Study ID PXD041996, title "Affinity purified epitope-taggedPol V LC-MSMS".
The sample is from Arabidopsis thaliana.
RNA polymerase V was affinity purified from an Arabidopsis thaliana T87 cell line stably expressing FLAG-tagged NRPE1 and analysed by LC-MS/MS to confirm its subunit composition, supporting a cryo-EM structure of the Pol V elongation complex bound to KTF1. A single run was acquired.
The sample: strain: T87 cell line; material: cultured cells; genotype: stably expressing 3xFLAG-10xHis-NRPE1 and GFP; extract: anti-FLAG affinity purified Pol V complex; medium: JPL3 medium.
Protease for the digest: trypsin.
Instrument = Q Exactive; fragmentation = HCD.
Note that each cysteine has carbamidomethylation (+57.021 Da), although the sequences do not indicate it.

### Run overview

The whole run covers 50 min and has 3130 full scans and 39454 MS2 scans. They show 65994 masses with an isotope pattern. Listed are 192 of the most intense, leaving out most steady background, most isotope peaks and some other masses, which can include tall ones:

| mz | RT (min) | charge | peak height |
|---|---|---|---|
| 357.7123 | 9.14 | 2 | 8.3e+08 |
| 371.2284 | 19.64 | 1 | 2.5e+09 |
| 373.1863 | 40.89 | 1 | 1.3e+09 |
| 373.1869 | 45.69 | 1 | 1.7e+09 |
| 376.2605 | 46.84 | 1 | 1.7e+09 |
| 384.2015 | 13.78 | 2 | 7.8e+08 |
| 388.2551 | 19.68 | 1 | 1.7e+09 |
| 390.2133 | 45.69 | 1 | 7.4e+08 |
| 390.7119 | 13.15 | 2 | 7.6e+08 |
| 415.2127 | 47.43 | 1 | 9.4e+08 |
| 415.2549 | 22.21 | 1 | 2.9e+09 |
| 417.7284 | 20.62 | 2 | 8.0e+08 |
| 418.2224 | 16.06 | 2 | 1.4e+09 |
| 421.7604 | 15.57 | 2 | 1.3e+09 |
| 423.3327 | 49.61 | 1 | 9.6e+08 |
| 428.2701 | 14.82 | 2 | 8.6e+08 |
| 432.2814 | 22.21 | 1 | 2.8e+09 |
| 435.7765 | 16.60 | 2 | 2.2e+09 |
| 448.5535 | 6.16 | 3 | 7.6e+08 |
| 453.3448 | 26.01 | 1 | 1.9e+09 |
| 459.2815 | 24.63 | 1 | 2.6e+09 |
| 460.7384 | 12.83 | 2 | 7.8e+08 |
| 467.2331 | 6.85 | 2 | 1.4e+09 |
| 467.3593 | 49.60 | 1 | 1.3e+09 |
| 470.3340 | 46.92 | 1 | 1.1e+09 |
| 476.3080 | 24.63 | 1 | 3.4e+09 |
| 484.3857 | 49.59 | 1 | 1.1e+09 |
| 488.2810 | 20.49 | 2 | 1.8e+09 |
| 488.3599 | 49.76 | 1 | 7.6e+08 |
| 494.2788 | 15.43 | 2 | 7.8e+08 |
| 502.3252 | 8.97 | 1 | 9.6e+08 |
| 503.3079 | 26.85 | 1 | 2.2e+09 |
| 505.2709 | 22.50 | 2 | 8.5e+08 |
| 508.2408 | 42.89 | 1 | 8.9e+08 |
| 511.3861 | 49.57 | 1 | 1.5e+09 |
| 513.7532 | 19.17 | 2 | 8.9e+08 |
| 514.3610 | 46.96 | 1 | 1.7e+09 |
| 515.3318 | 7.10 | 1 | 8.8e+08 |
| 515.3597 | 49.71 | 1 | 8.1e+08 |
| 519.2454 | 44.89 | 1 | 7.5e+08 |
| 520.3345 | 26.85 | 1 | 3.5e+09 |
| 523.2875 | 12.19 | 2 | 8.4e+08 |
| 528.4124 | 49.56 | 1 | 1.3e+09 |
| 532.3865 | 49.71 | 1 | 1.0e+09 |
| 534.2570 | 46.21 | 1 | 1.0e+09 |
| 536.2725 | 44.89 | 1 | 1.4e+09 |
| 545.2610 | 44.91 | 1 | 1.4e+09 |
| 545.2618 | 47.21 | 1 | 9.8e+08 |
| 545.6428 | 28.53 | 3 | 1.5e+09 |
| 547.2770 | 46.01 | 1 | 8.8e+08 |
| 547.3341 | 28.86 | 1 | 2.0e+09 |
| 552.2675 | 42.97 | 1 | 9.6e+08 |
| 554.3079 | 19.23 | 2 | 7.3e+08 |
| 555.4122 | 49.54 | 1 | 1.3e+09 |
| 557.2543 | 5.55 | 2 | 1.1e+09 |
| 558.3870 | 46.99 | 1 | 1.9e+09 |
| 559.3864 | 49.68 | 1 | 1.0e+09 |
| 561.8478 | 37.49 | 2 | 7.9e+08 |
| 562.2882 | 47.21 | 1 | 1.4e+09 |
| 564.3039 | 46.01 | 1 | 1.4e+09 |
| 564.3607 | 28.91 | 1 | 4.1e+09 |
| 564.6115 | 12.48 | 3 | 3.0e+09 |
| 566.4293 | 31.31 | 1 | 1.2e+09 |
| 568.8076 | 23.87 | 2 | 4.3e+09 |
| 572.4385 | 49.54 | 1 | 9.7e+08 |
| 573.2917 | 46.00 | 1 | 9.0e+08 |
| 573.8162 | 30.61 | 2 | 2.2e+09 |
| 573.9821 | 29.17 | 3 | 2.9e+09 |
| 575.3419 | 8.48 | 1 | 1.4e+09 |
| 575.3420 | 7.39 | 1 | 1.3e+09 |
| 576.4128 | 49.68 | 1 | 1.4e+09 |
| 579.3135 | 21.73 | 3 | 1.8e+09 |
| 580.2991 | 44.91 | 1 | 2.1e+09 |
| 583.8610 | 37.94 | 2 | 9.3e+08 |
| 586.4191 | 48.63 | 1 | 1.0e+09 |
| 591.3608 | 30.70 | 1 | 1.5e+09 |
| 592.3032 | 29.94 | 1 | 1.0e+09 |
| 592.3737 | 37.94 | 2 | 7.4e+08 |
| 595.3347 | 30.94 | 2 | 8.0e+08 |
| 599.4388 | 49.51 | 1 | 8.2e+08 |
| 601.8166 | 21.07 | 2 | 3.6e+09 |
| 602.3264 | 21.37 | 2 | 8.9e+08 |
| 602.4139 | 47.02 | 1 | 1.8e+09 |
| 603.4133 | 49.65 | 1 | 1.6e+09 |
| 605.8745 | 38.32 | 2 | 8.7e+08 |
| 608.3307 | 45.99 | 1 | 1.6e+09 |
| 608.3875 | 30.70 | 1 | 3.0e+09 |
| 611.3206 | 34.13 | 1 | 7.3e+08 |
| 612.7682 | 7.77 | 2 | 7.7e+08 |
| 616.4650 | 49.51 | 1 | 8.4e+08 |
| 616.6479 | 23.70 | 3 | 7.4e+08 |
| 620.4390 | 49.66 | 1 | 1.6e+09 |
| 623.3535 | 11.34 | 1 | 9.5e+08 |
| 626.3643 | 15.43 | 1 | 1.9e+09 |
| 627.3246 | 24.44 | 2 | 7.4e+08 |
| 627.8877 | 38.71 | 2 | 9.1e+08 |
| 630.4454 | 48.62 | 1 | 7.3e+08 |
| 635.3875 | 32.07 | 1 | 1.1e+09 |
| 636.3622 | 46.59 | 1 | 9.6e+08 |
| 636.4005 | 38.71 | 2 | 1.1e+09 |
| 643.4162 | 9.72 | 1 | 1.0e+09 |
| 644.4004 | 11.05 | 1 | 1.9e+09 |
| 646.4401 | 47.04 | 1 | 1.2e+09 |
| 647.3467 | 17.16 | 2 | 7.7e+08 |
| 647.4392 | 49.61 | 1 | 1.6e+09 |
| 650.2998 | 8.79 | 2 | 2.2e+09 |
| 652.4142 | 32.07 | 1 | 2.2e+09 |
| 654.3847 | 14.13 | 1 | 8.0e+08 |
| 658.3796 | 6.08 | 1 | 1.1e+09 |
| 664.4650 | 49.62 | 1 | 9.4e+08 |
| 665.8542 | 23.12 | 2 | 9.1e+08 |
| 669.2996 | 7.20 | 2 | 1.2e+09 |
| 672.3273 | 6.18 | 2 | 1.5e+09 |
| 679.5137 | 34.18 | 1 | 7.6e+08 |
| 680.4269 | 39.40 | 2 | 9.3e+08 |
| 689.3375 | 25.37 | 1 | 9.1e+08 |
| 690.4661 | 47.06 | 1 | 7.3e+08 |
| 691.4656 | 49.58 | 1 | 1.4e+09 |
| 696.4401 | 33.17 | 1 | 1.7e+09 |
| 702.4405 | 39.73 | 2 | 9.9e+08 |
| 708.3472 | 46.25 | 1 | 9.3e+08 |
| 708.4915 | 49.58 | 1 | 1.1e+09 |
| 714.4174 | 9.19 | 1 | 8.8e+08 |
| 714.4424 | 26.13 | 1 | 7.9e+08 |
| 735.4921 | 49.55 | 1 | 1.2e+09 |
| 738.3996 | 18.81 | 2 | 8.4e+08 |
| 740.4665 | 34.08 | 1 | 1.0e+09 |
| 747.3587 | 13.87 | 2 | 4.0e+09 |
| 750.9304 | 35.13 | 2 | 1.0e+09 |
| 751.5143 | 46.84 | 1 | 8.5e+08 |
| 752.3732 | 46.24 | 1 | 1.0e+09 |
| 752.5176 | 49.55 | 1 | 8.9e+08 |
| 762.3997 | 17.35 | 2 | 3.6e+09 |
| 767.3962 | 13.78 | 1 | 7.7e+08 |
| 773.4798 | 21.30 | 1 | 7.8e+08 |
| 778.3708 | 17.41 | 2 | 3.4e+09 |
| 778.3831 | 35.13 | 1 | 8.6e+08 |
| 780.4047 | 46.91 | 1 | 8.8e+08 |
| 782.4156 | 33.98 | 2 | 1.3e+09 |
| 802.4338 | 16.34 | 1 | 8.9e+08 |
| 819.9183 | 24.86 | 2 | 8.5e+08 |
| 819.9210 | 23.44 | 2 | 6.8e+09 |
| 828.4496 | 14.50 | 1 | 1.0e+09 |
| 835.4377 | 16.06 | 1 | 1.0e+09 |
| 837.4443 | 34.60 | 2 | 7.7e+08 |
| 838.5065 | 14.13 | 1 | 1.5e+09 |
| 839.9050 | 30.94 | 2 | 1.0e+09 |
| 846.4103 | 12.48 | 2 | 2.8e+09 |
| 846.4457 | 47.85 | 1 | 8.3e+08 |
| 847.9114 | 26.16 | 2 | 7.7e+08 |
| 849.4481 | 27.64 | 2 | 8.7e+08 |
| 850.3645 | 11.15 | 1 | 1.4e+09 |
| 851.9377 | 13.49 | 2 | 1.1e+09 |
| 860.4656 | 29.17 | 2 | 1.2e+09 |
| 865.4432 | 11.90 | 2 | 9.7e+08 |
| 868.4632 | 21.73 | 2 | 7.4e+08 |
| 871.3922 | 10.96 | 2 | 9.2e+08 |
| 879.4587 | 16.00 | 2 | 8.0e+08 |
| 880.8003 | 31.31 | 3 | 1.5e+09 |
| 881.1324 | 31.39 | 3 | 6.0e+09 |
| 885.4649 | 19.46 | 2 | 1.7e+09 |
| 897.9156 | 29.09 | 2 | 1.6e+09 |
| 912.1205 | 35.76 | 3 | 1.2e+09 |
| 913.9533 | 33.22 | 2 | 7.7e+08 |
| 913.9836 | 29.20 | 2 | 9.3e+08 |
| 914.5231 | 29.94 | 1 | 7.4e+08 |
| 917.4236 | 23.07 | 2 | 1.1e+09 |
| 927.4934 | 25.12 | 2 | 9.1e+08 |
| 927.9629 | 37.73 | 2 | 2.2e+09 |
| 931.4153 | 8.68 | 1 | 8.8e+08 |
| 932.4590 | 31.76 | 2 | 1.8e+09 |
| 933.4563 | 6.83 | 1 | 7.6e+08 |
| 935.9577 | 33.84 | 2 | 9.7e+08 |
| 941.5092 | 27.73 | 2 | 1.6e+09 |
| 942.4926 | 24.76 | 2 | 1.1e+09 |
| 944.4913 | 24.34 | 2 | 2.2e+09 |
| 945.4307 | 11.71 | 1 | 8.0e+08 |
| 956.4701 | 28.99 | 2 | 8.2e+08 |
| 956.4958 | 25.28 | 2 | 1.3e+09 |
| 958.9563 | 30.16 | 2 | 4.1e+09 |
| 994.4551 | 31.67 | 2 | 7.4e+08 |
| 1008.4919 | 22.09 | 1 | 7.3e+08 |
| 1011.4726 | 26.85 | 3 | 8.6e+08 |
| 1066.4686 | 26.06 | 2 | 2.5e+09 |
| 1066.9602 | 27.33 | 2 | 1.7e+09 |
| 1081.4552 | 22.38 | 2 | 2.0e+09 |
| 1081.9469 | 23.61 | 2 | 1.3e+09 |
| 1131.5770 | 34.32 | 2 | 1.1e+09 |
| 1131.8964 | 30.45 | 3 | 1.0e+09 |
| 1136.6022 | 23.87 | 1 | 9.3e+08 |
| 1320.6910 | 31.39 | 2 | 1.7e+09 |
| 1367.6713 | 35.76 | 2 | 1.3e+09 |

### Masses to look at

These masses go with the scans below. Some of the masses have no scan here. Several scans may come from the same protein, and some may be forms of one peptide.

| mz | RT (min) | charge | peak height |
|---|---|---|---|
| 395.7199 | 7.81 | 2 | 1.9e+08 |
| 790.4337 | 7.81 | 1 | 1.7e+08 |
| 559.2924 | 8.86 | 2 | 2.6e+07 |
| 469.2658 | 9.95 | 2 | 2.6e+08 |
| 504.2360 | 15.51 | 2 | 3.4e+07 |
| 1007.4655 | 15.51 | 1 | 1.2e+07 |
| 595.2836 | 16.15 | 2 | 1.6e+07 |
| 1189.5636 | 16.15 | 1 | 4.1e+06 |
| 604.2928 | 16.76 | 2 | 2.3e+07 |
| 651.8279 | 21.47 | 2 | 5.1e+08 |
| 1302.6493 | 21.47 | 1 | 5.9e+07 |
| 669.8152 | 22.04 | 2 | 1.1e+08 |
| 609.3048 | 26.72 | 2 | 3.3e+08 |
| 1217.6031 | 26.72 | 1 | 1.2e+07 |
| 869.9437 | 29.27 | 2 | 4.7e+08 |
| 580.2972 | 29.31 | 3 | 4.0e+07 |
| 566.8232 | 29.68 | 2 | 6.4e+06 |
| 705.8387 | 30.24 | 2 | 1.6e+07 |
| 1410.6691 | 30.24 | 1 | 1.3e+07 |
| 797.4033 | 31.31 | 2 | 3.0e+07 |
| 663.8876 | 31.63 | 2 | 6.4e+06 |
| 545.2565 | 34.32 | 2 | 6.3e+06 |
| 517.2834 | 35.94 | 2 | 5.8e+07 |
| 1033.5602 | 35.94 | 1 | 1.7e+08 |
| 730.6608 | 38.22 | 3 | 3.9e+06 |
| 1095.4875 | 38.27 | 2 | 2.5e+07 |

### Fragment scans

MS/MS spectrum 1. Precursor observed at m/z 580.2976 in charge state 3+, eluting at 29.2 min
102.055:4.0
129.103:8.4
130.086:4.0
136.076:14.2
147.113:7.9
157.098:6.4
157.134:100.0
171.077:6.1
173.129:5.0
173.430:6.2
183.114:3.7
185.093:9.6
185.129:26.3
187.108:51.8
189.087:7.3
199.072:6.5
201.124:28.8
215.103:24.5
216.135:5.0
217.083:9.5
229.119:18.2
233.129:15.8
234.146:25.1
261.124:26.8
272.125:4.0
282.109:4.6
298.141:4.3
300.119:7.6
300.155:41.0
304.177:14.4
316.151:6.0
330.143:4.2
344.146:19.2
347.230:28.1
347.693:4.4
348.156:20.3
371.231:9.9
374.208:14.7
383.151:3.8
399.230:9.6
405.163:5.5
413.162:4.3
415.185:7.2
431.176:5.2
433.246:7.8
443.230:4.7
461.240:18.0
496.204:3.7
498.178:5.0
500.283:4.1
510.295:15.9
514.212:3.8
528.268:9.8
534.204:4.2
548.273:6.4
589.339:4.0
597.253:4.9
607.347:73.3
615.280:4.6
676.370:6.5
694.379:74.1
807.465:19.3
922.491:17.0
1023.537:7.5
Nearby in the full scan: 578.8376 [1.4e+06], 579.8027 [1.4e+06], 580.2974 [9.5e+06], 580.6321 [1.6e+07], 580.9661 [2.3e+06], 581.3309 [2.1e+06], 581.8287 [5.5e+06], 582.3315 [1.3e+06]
Hits:
#1 AIDVESTTDISPYLSK 99%
Protein: Protein RISC-INTERACTING CLEARING 3'-5' EXORIBONUCLEASE 1 (RICE1, Q9SF21)
Fragment ions: 147.113 = y1 | 234.146 = y2 | 347.230 = y3 | 510.295 = y4 | 607.347 = y5 | 304.177 = y5^2+ | 694.379 = y6 | 347.693 = y6^2+ | 807.465 = y7 | 922.491 = y8 | 1023.537 = y9 | 185.129 = b2 | 300.155 = b3 | 399.230 = b4 | 528.268 = b5 | 129.103 = y1-H2O | 130.086 = y1-NH3 | 216.135 = y2-H2O | 589.339 = y5-H2O | 676.370 = y6-H2O | 157.134 = a2 | 371.231 = a4 | 157.098 = internal SP-CO | 171.077 = internal ST-H2O | 173.129 = internal IS-CO | 183.114 = internal IS-H2O | 185.093 = internal SP | 187.108 = internal DV-CO | 189.087 = internal ST | 199.072 = internal ES-H2O | 201.124 = internal IS | 215.103 = internal DV | 217.083 = internal ES | 229.119 = internal ID | 233.129 = internal PY-CO | 261.124 = internal PY | 298.141 = internal VES-H2O | 316.151 = internal VES | 344.146 = internal DVE | 348.156 = internal SPY | 374.208 = internal PYL | 405.163 = internal STTD | 431.176 = internal DVES | 461.240 = internal ISPY | 102.055 = Imm-E | 136.076 = Imm-Y

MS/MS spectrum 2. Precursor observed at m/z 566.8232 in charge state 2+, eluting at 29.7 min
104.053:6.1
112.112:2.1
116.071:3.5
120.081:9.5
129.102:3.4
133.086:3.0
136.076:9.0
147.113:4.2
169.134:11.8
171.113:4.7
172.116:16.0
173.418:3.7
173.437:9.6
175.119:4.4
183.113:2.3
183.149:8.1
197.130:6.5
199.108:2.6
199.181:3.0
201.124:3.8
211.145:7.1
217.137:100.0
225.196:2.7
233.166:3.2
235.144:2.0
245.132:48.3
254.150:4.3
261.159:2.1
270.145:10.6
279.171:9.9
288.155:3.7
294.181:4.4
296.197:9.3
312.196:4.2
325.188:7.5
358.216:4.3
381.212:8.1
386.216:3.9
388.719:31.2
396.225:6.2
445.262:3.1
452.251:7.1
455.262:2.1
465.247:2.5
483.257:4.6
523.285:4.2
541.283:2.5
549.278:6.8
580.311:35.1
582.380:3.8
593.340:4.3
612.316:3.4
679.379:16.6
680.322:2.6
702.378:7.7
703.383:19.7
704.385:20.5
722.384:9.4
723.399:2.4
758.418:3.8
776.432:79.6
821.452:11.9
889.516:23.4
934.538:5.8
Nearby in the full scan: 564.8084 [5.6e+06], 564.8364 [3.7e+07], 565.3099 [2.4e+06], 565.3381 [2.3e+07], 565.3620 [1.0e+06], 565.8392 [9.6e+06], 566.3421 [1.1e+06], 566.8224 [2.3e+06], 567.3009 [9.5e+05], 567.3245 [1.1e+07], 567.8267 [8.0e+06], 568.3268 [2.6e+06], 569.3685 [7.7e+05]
Hits:
#1 TPIVEFLGTR 75%
#2 other 25%
Protein: Protein RISC-INTERACTING CLEARING 3'-5' EXORIBONUCLEASE 1 (RICE1, Q9SF21), if the peptide is right
Fragment ions: 175.119 = y1 | 593.340 = y5 | 722.384 = y6 | 821.452 = y7 | 934.538 = y8 | 199.108 = b2 | 312.196 = b3 | 294.181 = b3-H2O | 171.113 = a2 | 120.081 = Imm-F

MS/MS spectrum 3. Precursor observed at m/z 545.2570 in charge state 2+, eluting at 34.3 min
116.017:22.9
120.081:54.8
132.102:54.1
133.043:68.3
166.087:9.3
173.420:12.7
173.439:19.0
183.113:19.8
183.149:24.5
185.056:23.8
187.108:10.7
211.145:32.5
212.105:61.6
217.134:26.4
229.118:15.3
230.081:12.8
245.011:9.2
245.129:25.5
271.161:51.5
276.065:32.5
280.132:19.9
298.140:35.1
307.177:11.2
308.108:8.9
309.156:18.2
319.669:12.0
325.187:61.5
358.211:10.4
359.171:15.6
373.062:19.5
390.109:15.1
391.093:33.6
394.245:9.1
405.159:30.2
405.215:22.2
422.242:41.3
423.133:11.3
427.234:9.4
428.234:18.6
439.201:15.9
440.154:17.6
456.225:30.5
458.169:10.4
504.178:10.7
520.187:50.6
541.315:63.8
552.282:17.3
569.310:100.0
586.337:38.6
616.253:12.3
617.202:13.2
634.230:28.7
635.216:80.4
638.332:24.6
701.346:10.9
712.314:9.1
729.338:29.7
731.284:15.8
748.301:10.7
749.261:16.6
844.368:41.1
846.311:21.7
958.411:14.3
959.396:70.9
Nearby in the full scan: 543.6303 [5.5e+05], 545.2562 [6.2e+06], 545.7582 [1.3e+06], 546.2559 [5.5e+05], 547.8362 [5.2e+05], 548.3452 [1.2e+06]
Hits:
#1 LPNPFCDNL 99%
Protein: Protein RISC-INTERACTING CLEARING 3'-5' EXORIBONUCLEASE 1 (RICE1, Q9SF21)
Fragment ions: 132.102 = y1 | 211.145 = b2 | 325.187 = b3 | 422.242 = b4 | 569.310 = b5 | 729.338 = b6 | 844.368 = b7 | 958.411 = b8 | 229.118 = y2-NH3 | 504.178 = y4-NH3 | 748.301 = y6-NH3 | 959.396 = y8-NH3 | 307.177 = b3-H2O | 405.215 = b4-NH3 | 552.282 = b5-NH3 | 712.314 = b6-NH3 | 183.149 = a2 | 394.245 = a4 | 541.315 = a5 | 701.346 = a6 | 309.156 = internal PNP | 359.171 = internal NPF | 390.109 = internal CDN | 405.159 = internal PFC | 423.133 = internal FCD | 456.225 = internal PNPF | 520.187 = internal PFCD | 616.253 = internal PNPFC | 634.230 = internal PFCDN | 731.284 = internal PNPFCD | 120.081 = Imm-F | 133.043 = Imm-C(cam)

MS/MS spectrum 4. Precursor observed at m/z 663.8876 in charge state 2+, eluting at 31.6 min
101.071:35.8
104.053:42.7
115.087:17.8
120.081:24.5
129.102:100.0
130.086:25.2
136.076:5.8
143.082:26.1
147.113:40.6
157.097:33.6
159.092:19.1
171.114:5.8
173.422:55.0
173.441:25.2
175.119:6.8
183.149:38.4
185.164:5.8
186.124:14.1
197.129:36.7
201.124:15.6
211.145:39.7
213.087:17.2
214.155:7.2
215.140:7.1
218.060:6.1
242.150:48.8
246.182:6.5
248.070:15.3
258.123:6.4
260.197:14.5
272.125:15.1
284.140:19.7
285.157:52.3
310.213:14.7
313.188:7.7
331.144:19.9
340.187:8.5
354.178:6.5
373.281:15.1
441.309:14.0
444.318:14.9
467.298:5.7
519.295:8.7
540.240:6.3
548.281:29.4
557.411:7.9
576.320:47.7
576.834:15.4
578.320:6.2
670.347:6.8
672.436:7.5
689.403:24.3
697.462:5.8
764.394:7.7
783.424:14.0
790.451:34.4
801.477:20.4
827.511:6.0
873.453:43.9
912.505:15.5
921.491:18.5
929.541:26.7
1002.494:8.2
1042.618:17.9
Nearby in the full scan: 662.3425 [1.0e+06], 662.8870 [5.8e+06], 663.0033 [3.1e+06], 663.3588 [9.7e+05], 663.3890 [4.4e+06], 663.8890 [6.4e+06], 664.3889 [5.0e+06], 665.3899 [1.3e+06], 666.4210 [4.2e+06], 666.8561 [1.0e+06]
Hits:
#1 GVQIQEDLALLK 99%
Protein: Protein RISC-INTERACTING CLEARING 3'-5' EXORIBONUCLEASE 1 (RICE1, Q9SF21)
Fragment ions: 147.113 = y1 | 260.197 = y2 | 373.281 = y3 | 444.318 = y4 | 557.411 = y5 | 672.436 = y6 | 801.477 = y7 | 929.541 = y8 | 1042.618 = y9 | 157.097 = b2 | 285.157 = b3 | 130.086 = y1-NH3 | 912.505 = y8-NH3 | 576.834 = y10-H2O^2+ | 129.102 = a2 | 101.071 = Imm-Q

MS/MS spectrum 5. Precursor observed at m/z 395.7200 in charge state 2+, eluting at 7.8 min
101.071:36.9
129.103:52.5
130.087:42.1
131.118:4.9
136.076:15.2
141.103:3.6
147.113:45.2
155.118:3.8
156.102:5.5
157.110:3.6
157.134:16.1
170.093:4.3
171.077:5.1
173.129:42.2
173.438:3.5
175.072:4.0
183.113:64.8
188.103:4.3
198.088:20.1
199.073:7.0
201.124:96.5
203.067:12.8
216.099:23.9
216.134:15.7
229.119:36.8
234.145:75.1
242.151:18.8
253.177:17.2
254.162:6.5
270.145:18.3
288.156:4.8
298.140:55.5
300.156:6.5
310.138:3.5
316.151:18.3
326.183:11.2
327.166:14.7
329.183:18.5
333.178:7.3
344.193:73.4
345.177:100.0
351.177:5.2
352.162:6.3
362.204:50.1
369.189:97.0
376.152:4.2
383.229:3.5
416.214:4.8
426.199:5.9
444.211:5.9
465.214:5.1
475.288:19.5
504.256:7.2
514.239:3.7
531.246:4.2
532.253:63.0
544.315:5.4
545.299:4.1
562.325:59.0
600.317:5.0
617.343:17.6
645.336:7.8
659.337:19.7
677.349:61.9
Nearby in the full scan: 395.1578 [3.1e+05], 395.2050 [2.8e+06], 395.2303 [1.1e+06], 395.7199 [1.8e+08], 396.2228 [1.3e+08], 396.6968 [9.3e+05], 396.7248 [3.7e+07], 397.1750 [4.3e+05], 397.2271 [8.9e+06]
Hits:
#1 LDSIQSK 99%
Protein: Protein RISC-INTERACTING CLEARING 3'-5' EXORIBONUCLEASE 1 (RICE1, Q9SF21)
Fragment ions: 147.113 = y1 | 234.145 = y2 | 362.204 = y3 | 475.288 = y4 | 562.325 = y5 | 677.349 = y6 | 229.119 = b2 | 316.151 = b3 | 129.103 = y1-H2O | 130.087 = y1-NH3 | 216.134 = y2-H2O | 344.193 = y3-H2O | 345.177 = y3-NH3 | 544.315 = y5-H2O | 545.299 = y5-NH3 | 659.337 = y6-H2O | 298.140 = b3-H2O | 201.124 = a2 | 288.156 = a3 | 175.072 = internal DS-CO | 188.103 = internal QS-CO | 198.088 = internal QS-H2O | 203.067 = internal DS | 216.099 = internal QS | 242.151 = internal IQ | 329.183 = internal SIQ | 416.214 = internal SIQS | 444.211 = internal DSIQ | 101.071 = Imm-Q

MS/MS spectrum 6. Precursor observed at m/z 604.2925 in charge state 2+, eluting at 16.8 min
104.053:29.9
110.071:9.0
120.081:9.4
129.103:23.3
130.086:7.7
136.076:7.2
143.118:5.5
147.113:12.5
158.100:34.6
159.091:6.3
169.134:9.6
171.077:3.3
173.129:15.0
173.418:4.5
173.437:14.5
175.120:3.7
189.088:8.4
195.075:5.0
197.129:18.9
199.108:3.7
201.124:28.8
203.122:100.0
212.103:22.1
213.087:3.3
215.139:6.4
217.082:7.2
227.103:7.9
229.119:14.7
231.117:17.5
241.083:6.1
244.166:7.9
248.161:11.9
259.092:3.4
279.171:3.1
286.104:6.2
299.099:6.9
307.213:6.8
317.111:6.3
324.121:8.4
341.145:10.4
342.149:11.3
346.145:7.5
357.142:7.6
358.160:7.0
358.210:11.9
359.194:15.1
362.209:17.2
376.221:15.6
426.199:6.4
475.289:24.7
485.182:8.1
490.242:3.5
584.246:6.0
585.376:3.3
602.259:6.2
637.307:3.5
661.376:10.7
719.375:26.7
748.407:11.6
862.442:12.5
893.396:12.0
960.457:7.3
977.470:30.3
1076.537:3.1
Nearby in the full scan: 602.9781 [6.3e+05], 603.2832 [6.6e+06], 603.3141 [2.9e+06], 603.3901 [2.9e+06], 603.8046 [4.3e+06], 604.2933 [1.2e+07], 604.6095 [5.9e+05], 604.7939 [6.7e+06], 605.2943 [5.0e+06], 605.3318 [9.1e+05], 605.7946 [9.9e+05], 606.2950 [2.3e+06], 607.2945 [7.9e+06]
Hits:
#1 MVDNSWVQTK 99%
Protein: Protein RISC-INTERACTING CLEARING 3'-5' EXORIBONUCLEASE 1 (RICE1, Q9SF21)
Fragment ions: 147.113 = y1 | 248.161 = y2 | 376.221 = y3 | 475.289 = y4 | 661.376 = y5 | 748.407 = y6 | 862.442 = y7 | 977.470 = y8 | 1076.537 = y9 | 231.117 = b2 | 346.145 = b3 | 129.103 = y1-H2O | 130.086 = y1-NH3 | 358.210 = y3-H2O | 359.194 = y3-NH3 | 203.122 = a2 | 299.099 = internal DNS-H2O | 317.111 = internal DNS | 104.053 = Imm-M | 159.091 = Imm-W

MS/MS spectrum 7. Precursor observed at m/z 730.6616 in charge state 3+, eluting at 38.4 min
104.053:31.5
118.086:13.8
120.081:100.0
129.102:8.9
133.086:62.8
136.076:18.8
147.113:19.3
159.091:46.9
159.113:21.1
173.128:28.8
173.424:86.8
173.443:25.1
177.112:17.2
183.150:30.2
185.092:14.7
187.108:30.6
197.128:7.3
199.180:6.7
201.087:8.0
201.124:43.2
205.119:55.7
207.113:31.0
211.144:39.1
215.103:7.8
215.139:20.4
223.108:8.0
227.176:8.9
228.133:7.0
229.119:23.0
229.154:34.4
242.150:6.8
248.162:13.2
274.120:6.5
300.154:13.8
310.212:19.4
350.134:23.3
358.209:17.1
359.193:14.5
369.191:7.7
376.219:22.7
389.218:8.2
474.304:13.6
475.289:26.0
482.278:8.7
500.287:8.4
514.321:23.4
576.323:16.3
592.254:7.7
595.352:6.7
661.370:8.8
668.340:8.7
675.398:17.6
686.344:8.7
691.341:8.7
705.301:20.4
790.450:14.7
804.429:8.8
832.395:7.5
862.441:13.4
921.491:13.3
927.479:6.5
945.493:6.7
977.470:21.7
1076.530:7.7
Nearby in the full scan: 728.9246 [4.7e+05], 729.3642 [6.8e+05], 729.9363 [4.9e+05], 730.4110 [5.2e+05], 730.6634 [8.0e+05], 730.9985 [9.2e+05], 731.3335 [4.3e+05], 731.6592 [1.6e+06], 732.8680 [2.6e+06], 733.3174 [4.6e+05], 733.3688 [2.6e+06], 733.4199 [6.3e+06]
Compared with scan 6, the neutral mass is about 982.39 Da heavier. Shared peaks include scan 6's y1, y2, y3, y4, y5, y7, y8 and y9.
Hits:
#1 (+42.01)-ASFDGQGFMMVDNSWVQTK 99%
Protein: Protein RISC-INTERACTING CLEARING 3'-5' EXORIBONUCLEASE 1 (RICE1, Q9SF21)
Fragment ions: 147.113 = y1 | 248.162 = y2 | 376.219 = y3 | 475.289 = y4 | 661.370 = y5 | 862.441 = y7 | 977.470 = y8 | 1076.530 = y9 | 201.087 = b2 | 129.102 = y1-H2O | 358.209 = y3-H2O | 359.193 = y3-NH3 | 350.134 = internal SFD | 104.053 = Imm-M | 120.081 = Imm-F | 159.091 = Imm-W

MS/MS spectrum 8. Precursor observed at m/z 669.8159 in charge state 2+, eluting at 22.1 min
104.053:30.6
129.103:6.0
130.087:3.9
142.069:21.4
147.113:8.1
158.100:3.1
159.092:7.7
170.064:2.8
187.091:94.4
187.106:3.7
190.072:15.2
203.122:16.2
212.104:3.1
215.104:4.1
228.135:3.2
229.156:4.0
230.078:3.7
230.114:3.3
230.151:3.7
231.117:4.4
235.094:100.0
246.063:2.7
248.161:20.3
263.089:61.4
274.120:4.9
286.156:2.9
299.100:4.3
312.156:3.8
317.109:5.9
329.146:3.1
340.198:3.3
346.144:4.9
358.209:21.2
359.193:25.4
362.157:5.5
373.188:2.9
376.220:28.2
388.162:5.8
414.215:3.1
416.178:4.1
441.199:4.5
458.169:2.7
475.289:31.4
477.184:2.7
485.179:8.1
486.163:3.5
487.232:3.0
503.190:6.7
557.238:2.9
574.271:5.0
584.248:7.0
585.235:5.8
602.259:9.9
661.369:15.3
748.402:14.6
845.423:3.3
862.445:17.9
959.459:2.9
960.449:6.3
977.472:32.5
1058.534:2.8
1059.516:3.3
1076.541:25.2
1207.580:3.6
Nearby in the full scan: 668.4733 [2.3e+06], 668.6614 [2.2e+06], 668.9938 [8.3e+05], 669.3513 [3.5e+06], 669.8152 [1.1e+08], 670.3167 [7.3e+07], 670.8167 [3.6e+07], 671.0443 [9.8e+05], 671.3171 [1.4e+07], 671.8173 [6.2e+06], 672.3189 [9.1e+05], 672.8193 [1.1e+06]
Against scan 6, the neutral mass is about 131.05 Da heavier. Recurring here: scan 6's y2, y3, y4, y5, y6, y7, y8 and y9. Moved by the same mass: that scan's b2 to 362.157 (b3 here), b3 to 477.184 (b4 here).
Hits:
#1 MMVDNSWVQTK 99%
Protein: Protein RISC-INTERACTING CLEARING 3'-5' EXORIBONUCLEASE 1 (RICE1, Q9SF21)
Fragment ions: 147.113 = y1 | 248.161 = y2 | 376.220 = y3 | 475.289 = y4 | 661.369 = y5 | 748.402 = y6 | 862.445 = y7 | 977.472 = y8 | 1076.541 = y9 | 1207.580 = y10 | 263.089 = b2 | 362.157 = b3 | 477.184 = b4 | 129.103 = y1-H2O | 130.087 = y1-NH3 | 230.151 = y2-H2O | 358.209 = y3-H2O | 359.193 = y3-NH3 | 845.423 = y7-NH3 | 959.459 = y8-H2O | 960.449 = y8-NH3 | 1058.534 = y9-H2O | 1059.516 = y9-NH3 | 235.094 = a2 | 187.106 = internal VD-CO | 203.122 = internal MV-CO | 212.104 = internal QT-H2O | 215.104 = internal VD | 228.135 = internal VQ | 230.078 = internal DN | 230.114 = internal QT | 231.117 = internal MV | 274.120 = internal SW | 286.156 = internal WV | 299.100 = internal DNS-H2O | 317.109 = internal DNS | 329.146 = internal VDN | 346.144 = internal MVD | 373.188 = internal SWV | 388.162 = internal NSW | 414.215 = internal WVQ | 416.178 = internal VDNS | 487.232 = internal NSWV | 503.190 = internal DNSW | 104.053 = Imm-M | 159.092 = Imm-W

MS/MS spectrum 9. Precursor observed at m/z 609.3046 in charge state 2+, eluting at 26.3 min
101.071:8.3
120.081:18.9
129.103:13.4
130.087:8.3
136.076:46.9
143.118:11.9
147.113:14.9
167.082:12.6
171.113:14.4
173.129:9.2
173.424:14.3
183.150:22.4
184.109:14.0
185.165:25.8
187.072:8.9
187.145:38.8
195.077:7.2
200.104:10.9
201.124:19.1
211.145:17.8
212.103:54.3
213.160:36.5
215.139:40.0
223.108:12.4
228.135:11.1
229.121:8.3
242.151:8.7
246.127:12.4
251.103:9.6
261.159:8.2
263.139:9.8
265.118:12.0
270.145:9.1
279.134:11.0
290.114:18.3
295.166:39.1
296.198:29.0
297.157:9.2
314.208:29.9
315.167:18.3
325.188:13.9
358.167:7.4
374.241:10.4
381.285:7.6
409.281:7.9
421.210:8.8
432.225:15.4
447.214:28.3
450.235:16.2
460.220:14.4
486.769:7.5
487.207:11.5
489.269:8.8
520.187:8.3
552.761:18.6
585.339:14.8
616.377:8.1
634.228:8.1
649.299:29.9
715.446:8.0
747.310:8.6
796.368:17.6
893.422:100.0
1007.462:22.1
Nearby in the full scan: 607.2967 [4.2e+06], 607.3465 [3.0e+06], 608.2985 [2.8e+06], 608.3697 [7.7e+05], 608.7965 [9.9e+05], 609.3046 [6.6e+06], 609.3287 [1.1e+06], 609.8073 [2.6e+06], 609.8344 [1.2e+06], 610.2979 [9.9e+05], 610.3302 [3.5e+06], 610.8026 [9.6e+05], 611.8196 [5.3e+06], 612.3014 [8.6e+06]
Hits:
#1 LPNPFCDNLK 99%
Protein: Protein RISC-INTERACTING CLEARING 3'-5' EXORIBONUCLEASE 1 (RICE1, Q9SF21)
Fragment ions: 147.113 = y1 | 374.241 = y3 | 489.269 = y4 | 649.299 = y5 | 796.368 = y6 | 893.422 = y7 | 447.214 = y7^2+ | 1007.462 = y8 | 552.761 = y9^2+ | 211.145 = b2 | 325.188 = b3 | 129.103 = y1-H2O | 130.087 = y1-NH3 | 183.150 = a2 | 520.187 = internal PFCD | 634.228 = internal PFCDN | 747.310 = internal PFCDNL | 120.081 = Imm-F

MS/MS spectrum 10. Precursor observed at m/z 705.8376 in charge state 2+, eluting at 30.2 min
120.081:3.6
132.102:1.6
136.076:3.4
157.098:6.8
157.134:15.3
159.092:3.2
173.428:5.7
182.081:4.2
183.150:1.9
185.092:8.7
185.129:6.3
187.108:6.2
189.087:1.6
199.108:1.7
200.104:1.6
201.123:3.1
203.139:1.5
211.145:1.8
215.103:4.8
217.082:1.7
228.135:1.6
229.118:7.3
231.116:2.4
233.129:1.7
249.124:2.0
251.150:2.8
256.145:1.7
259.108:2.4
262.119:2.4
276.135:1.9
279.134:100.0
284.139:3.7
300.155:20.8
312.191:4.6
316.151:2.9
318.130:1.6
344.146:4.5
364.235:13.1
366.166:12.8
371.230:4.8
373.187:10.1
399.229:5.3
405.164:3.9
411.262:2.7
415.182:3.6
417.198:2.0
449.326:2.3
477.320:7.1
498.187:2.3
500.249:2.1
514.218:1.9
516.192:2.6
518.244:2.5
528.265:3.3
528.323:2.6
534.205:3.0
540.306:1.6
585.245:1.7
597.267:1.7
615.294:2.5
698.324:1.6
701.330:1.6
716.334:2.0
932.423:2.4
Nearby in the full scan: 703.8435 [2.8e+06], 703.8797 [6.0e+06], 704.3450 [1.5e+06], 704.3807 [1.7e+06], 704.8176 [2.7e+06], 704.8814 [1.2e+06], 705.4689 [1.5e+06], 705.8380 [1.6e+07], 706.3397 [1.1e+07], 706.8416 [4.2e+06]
Against scan 1, the neutral mass is about 328.21 Da lighter. Shared peaks include scan 1's b2, b3, b4 and b5. Shifted by that mass: scan 1's y4 to 182.081 (y1 here), y5 to 279.134 (y2 here), y6 to 366.166 (y3 here).
Hits:
#1 AIDVESTTDISPY 99%
Protein: Protein RISC-INTERACTING CLEARING 3'-5' EXORIBONUCLEASE 1 (RICE1, Q9SF21)
Fragment ions: 182.081 = y1 | 279.134 = y2 | 366.166 = y3 | 185.129 = b2 | 300.155 = b3 | 399.229 = b4 | 528.265 = b5 | 615.294 = b6 | 932.423 = b9 | 157.134 = a2 | 371.230 = a4 | 157.098 = internal SP-CO | 185.092 = internal SP | 187.108 = internal DV-CO | 189.087 = internal ST | 201.123 = internal IS | 215.103 = internal DV | 217.082 = internal ES | 229.118 = internal ID | 316.151 = internal VES | 318.130 = internal EST | 344.146 = internal DVE | 405.164 = internal STTD | 417.198 = internal VEST | 136.076 = Imm-Y

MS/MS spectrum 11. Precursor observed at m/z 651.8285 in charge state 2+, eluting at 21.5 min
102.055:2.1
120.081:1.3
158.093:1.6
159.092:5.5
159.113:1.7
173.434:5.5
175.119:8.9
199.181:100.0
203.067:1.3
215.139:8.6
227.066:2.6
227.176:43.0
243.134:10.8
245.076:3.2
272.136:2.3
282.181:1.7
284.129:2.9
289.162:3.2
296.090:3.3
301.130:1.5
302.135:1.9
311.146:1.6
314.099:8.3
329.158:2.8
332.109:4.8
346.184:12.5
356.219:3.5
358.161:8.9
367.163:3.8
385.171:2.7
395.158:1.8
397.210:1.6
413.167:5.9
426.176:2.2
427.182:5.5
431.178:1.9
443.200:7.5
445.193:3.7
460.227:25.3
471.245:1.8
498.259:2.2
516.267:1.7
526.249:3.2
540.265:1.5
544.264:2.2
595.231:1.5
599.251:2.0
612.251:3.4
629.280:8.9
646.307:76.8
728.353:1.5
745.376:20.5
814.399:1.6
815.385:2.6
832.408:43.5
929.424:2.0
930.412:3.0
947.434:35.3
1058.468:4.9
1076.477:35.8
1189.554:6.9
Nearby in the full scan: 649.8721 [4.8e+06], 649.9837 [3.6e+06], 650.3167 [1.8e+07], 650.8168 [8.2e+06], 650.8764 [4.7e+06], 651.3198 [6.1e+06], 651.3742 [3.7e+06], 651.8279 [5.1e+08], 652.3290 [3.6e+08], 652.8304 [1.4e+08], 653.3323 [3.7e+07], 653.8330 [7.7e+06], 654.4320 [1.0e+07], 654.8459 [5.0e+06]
Hits:
#1 ILEDSVWNGNR 99%
Protein: Protein RISC-INTERACTING CLEARING 3'-5' EXORIBONUCLEASE 1 (RICE1, Q9SF21)
Fragment ions: 175.119 = y1 | 289.162 = y2 | 346.184 = y3 | 460.227 = y4 | 646.307 = y5 | 745.376 = y6 | 832.408 = y7 | 947.434 = y8 | 1076.477 = y9 | 1189.554 = y10 | 227.176 = b2 | 356.219 = b3 | 471.245 = b4 | 158.093 = y1-NH3 | 272.136 = y2-NH3 | 329.158 = y3-NH3 | 443.200 = y4-NH3 | 629.280 = y5-NH3 | 728.353 = y6-NH3 | 814.399 = y7-H2O | 815.385 = y7-NH3 | 929.424 = y8-H2O | 930.412 = y8-NH3 | 1058.468 = y9-H2O | 540.265 = b5-H2O | 199.181 = a2 | 203.067 = internal DS | 215.139 = internal LE-CO | 227.066 = internal ED-H2O | 243.134 = internal LE | 245.076 = internal ED | 301.130 = internal WN | 302.135 = internal DSV | 314.099 = internal EDS-H2O | 332.109 = internal EDS | 358.161 = internal LED | 431.178 = internal EDSV | 445.193 = internal LEDS | 102.055 = Imm-E | 159.092 = Imm-W

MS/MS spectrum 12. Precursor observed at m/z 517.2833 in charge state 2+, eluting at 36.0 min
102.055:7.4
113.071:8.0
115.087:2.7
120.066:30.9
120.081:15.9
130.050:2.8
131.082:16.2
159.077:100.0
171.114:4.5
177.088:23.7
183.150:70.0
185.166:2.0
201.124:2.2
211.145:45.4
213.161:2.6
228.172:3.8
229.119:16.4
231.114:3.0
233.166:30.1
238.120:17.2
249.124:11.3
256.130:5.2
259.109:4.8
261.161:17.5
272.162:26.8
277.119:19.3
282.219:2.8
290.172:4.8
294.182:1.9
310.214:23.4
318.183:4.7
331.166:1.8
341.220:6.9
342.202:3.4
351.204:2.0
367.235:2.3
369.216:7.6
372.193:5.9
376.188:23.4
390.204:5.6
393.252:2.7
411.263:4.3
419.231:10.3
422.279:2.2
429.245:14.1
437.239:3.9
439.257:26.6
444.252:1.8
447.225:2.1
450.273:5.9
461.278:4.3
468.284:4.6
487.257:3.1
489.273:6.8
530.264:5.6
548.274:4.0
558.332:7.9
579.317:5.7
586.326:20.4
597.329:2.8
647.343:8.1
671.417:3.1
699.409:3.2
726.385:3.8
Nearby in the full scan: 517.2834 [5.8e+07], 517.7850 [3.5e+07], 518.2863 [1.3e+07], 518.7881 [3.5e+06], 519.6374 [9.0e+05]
Hits:
#1 GTPIVEFLGT 99%
Protein: Protein RISC-INTERACTING CLEARING 3'-5' EXORIBONUCLEASE 1 (RICE1, Q9SF21)
Fragment ions: 120.066 = y1 | 177.088 = y2 | 290.172 = y3 | 437.239 = y4 | 159.077 = b2 | 256.130 = b3 | 369.216 = b4 | 468.284 = b5 | 597.329 = b6 | 102.055 = y1-H2O | 272.162 = y3-H2O | 419.231 = y4-H2O | 548.274 = y5-H2O | 647.343 = y6-H2O | 238.120 = b3-H2O | 351.204 = b4-H2O | 450.273 = b5-H2O | 579.317 = b6-H2O | 726.385 = b7-H2O | 131.082 = a2 | 341.220 = a4 | 171.114 = internal LG | 183.150 = internal PI-CO | 185.166 = internal IV-CO | 201.124 = internal VE-CO | 211.145 = internal PI | 213.161 = internal IV | 229.119 = internal VE | 233.166 = internal FL-CO | 249.124 = internal EF-CO | 259.109 = internal EF-H2O | 261.161 = internal FL | 277.119 = internal EF | 310.214 = internal PIV | 318.183 = internal FLG | 342.202 = internal IVE | 372.193 = internal EFL-H2O | 376.188 = internal VEF | 390.204 = internal EFL | 411.263 = internal TPIV | 439.257 = internal PIVE | 447.225 = internal EFLG | 489.273 = internal IVEF | 586.326 = internal PIVEF | 699.409 = internal PIVEFL | 120.081 = Imm-F

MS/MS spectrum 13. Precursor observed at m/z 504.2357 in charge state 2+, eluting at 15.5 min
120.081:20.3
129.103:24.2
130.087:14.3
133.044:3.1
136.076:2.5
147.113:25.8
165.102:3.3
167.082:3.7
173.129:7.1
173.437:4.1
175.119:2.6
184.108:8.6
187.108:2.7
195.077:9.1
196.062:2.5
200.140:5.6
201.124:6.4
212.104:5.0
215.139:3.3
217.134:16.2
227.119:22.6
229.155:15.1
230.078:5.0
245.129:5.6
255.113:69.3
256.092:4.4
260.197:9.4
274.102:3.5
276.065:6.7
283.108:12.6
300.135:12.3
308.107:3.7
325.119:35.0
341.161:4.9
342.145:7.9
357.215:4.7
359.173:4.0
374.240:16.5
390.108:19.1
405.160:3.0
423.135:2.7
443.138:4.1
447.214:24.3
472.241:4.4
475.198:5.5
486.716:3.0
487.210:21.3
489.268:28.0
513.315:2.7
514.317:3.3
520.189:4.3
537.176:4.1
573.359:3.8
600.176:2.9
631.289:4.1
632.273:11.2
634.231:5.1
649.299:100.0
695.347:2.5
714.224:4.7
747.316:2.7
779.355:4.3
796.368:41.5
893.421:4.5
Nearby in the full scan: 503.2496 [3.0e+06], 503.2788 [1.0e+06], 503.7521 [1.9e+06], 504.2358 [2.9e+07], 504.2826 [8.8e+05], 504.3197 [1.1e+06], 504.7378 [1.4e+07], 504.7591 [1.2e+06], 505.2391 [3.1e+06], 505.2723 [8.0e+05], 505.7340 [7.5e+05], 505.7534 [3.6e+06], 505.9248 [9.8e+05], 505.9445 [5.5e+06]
Against scan 9, the neutral mass is about 210.14 Da lighter. The peaks in common include scan 9's y1, y3, y4, y5, y6, y7 and y7^2+.
Hits:
#1 NPFCDNLK 99%
Protein: Protein RISC-INTERACTING CLEARING 3'-5' EXORIBONUCLEASE 1 (RICE1, Q9SF21)
Fragment ions: 147.113 = y1 | 260.197 = y2 | 374.240 = y3 | 489.268 = y4 | 649.299 = y5 | 796.368 = y6 | 893.421 = y7 | 447.214 = y7^2+ | 212.104 = b2 | 359.173 = b3 | 634.231 = b5 | 129.103 = y1-H2O | 130.087 = y1-NH3 | 357.215 = y3-NH3 | 472.241 = y4-NH3 | 631.289 = y5-H2O | 632.273 = y5-NH3 | 195.077 = b2-NH3 | 341.161 = b3-H2O | 342.145 = b3-NH3 | 184.108 = a2 | 217.134 = internal PF-CO | 230.078 = internal DN | 245.129 = internal PF | 276.065 = internal CD | 308.107 = internal FC | 390.108 = internal CDN | 405.160 = internal PFC | 423.135 = internal FCD | 520.189 = internal PFCD | 537.176 = internal FCDN | 747.316 = internal PFCDNL | 120.081 = Imm-F | 133.044 = Imm-C(cam)

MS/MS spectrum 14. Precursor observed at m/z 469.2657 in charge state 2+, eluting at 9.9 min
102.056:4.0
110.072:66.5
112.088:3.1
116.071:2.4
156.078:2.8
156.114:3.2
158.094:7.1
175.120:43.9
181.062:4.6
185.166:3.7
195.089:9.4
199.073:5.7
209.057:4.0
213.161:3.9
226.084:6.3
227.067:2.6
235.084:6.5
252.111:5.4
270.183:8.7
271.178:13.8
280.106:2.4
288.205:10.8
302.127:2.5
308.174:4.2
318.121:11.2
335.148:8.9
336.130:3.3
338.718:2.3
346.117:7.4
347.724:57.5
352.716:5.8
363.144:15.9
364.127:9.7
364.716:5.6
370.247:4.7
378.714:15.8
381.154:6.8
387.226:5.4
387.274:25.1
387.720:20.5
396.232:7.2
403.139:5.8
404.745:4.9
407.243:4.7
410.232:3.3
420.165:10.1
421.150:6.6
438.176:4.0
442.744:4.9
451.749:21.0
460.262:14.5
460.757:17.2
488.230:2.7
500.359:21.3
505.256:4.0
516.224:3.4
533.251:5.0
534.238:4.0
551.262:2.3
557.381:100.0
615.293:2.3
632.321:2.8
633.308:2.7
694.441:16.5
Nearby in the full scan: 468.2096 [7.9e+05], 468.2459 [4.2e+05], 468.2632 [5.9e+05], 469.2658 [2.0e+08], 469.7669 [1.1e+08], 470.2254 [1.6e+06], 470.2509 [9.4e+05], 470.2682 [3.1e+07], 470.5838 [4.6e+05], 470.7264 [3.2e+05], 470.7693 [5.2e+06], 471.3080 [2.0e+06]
Hits:
#1 ENHGIVIR 40%
#2 ENHGIVLR 40%
#3 ENHGLVIR 20%
These differ only by I and L, which have the same mass.
Protein: Protein RISC-INTERACTING CLEARING 3'-5' EXORIBONUCLEASE 1 (RICE1, Q9SF21) (or a close relative)
Fragment ions for the first candidate: 175.120 = y1 | 288.205 = y2 | 387.274 = y3 | 500.359 = y4 | 557.381 = y5 | 694.441 = y6 | 347.724 = y6^2+ | 404.745 = y7^2+ | 381.154 = b3 | 438.176 = b4 | 551.262 = b5 | 158.094 = y1-NH3 | 271.178 = y2-NH3 | 370.247 = y3-NH3 | 396.232 = y7-NH3^2+ | 226.084 = b2-H2O | 227.067 = b2-NH3 | 363.144 = b3-H2O | 364.127 = b3-NH3 | 420.165 = b4-H2O | 421.150 = b4-NH3 | 533.251 = b5-H2O | 534.238 = b5-NH3 | 632.321 = b6-H2O | 633.308 = b6-NH3 | 102.056 = a1 | 460.262 = precursor-H2O^2+ | 460.757 = precursor-NH3^2+ | 185.166 = internal IV-CO | 195.089 = internal HG | 213.161 = internal IV | 252.111 = internal NH | 270.183 = internal GIV | 308.174 = internal HGI | 407.243 = internal HGIV | 110.072 = Imm-H | 112.088 = Imm-R-NH3

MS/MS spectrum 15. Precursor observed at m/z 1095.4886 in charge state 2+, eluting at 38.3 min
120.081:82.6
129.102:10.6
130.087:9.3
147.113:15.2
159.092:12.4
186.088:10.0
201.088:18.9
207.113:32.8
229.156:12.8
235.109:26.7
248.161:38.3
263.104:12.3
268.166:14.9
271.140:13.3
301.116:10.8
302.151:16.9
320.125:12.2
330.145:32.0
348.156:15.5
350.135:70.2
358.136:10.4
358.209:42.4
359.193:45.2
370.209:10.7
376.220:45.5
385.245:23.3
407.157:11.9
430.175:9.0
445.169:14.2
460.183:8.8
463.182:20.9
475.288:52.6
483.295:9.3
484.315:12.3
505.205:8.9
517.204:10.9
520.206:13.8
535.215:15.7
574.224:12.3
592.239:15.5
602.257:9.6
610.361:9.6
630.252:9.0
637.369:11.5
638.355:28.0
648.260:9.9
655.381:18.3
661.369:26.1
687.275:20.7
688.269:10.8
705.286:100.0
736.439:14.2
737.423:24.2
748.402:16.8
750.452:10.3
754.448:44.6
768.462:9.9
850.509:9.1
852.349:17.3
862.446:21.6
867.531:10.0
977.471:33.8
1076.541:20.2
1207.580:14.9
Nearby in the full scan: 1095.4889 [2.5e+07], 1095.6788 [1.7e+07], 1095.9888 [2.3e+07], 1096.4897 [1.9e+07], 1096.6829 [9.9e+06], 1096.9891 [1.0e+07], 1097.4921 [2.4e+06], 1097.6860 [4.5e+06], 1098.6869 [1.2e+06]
Same neutral mass as scan 7, in a different charge state and at about the same time. The peaks in common include that scan's y1, y2, y3, y4, y5, y7, y8 and y9.
Hits:
#1 (+42.01)-ASFDGQGFMMVDNSWVQTK 99%
Protein: Protein RISC-INTERACTING CLEARING 3'-5' EXORIBONUCLEASE 1 (RICE1, Q9SF21)
Fragment ions: 147.113 = y1 | 248.161 = y2 | 376.220 = y3 | 475.288 = y4 | 661.369 = y5 | 748.402 = y6 | 862.446 = y7 | 977.471 = y8 | 1076.541 = y9 | 1207.580 = y10 | 201.088 = b2 | 348.156 = b3 | 463.182 = b4 | 520.206 = b5 | 648.260 = b6 | 705.286 = b7 | 852.349 = b8 | 129.102 = y1-H2O | 130.087 = y1-NH3 | 358.209 = y3-H2O | 359.193 = y3-NH3 | 330.145 = b3-H2O | 445.169 = b4-H2O | 630.252 = b6-H2O | 687.275 = b7-H2O | 186.088 = internal GQ | 207.113 = internal SF-CO | 235.109 = internal SF | 263.104 = internal FD | 301.116 = internal DGQ | 320.125 = internal FDG | 350.135 = internal SFD | 358.136 = internal DGQG | 407.157 = internal SFDG | 120.081 = Imm-F | 159.092 = Imm-W

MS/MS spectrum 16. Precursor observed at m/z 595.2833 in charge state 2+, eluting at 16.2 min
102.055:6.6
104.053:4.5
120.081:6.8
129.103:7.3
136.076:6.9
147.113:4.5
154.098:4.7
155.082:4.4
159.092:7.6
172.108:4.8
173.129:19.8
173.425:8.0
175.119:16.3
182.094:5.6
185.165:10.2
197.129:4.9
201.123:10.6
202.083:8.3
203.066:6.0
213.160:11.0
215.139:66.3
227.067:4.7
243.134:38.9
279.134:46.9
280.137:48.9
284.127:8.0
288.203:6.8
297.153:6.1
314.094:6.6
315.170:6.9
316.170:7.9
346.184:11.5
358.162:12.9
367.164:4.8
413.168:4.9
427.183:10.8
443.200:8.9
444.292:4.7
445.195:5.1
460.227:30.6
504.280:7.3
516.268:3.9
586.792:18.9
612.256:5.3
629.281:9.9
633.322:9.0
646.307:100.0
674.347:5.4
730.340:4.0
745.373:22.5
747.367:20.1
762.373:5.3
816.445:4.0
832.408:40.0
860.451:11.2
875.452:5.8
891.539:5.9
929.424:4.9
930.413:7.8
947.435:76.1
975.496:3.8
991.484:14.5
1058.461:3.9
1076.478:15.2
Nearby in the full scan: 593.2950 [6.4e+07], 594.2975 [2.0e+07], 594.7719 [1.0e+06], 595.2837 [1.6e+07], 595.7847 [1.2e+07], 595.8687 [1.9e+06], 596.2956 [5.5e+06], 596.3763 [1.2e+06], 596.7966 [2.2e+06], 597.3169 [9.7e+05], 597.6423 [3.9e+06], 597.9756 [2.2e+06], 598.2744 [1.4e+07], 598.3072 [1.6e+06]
Compared with scan 11, the neutral mass is about 113.09 Da lighter. The peaks in common include scan 11's y1, y3, y4, y5, y6, y7, y8 and y9. Shifted by that mass: scan 11's b3 to 243.134 (b2 here), b4 to 358.162 (b3 here).
Hits:
#1 LEDSVWNGNR 99%
Protein: Protein RISC-INTERACTING CLEARING 3'-5' EXORIBONUCLEASE 1 (RICE1, Q9SF21)
Fragment ions: 175.119 = y1 | 346.184 = y3 | 460.227 = y4 | 646.307 = y5 | 745.373 = y6 | 832.408 = y7 | 947.435 = y8 | 1076.478 = y9 | 243.134 = b2 | 358.162 = b3 | 445.195 = b4 | 730.340 = b6 | 443.200 = y4-NH3 | 629.281 = y5-NH3 | 929.424 = y8-H2O | 930.413 = y8-NH3 | 1058.461 = y9-H2O | 427.183 = b4-H2O | 215.139 = a2 | 203.066 = internal DS | 102.055 = Imm-E | 159.092 = Imm-W

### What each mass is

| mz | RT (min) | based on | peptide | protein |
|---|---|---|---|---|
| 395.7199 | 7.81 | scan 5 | LDSIQSK | RICE1 |
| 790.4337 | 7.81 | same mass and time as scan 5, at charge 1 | LDSIQSK | RICE1 |
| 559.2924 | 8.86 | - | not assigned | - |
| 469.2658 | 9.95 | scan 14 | ENHGIVIR (I or L uncertain) | RICE1 (or a close relative) |
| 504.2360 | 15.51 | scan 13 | NPFCDNLK | RICE1 |
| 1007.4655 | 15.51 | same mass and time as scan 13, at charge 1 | NPFCDNLK | RICE1 |
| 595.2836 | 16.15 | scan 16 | LEDSVWNGNR | RICE1 |
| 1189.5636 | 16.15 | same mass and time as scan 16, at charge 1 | LEDSVWNGNR | RICE1 |
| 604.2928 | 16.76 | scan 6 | MVDNSWVQTK | RICE1 |
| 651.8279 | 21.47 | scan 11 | ILEDSVWNGNR | RICE1 |
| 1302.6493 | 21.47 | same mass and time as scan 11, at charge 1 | ILEDSVWNGNR | RICE1 |
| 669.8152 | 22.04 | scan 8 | MMVDNSWVQTK | RICE1 |
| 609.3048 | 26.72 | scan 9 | LPNPFCDNLK | RICE1 |
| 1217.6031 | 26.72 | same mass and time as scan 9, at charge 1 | LPNPFCDNLK | RICE1 |
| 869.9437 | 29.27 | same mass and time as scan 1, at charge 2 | AIDVESTTDISPYLSK | RICE1 |
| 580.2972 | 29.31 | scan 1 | AIDVESTTDISPYLSK | RICE1 |
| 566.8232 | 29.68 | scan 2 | TPIVEFLGTR (uncertain) | RICE1, if the peptide is right |
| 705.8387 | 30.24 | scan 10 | AIDVESTTDISPY | RICE1 |
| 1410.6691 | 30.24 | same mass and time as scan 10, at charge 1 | AIDVESTTDISPY | RICE1 |
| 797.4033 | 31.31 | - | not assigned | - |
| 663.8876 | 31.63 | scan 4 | GVQIQEDLALLK | RICE1 |
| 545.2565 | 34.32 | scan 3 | LPNPFCDNL | RICE1 |
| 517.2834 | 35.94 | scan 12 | GTPIVEFLGT | RICE1 |
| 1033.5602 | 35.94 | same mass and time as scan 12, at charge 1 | GTPIVEFLGT | RICE1 |
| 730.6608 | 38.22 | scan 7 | (+42.01)-ASFDGQGFMMVDNSWVQTK | RICE1 |
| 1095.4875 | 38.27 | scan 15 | (+42.01)-ASFDGQGFMMVDNSWVQTK | RICE1 |

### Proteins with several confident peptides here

- Scans 1, 3, 4, 5, 6, 7, 8, 9, 10, 11, 12, 13, 14, 15 and 16: 14 peptides of Protein RISC-INTERACTING CLEARING 3'-5' EXORIBONUCLEASE 1 (RICE1, Q9SF21). These scans cover residues 2-47, 84-93, 108-127, 141-150 and 165-171 of its 200 residues. 1 of the peptides could also come from a close relative. Scan 2 may belong here too.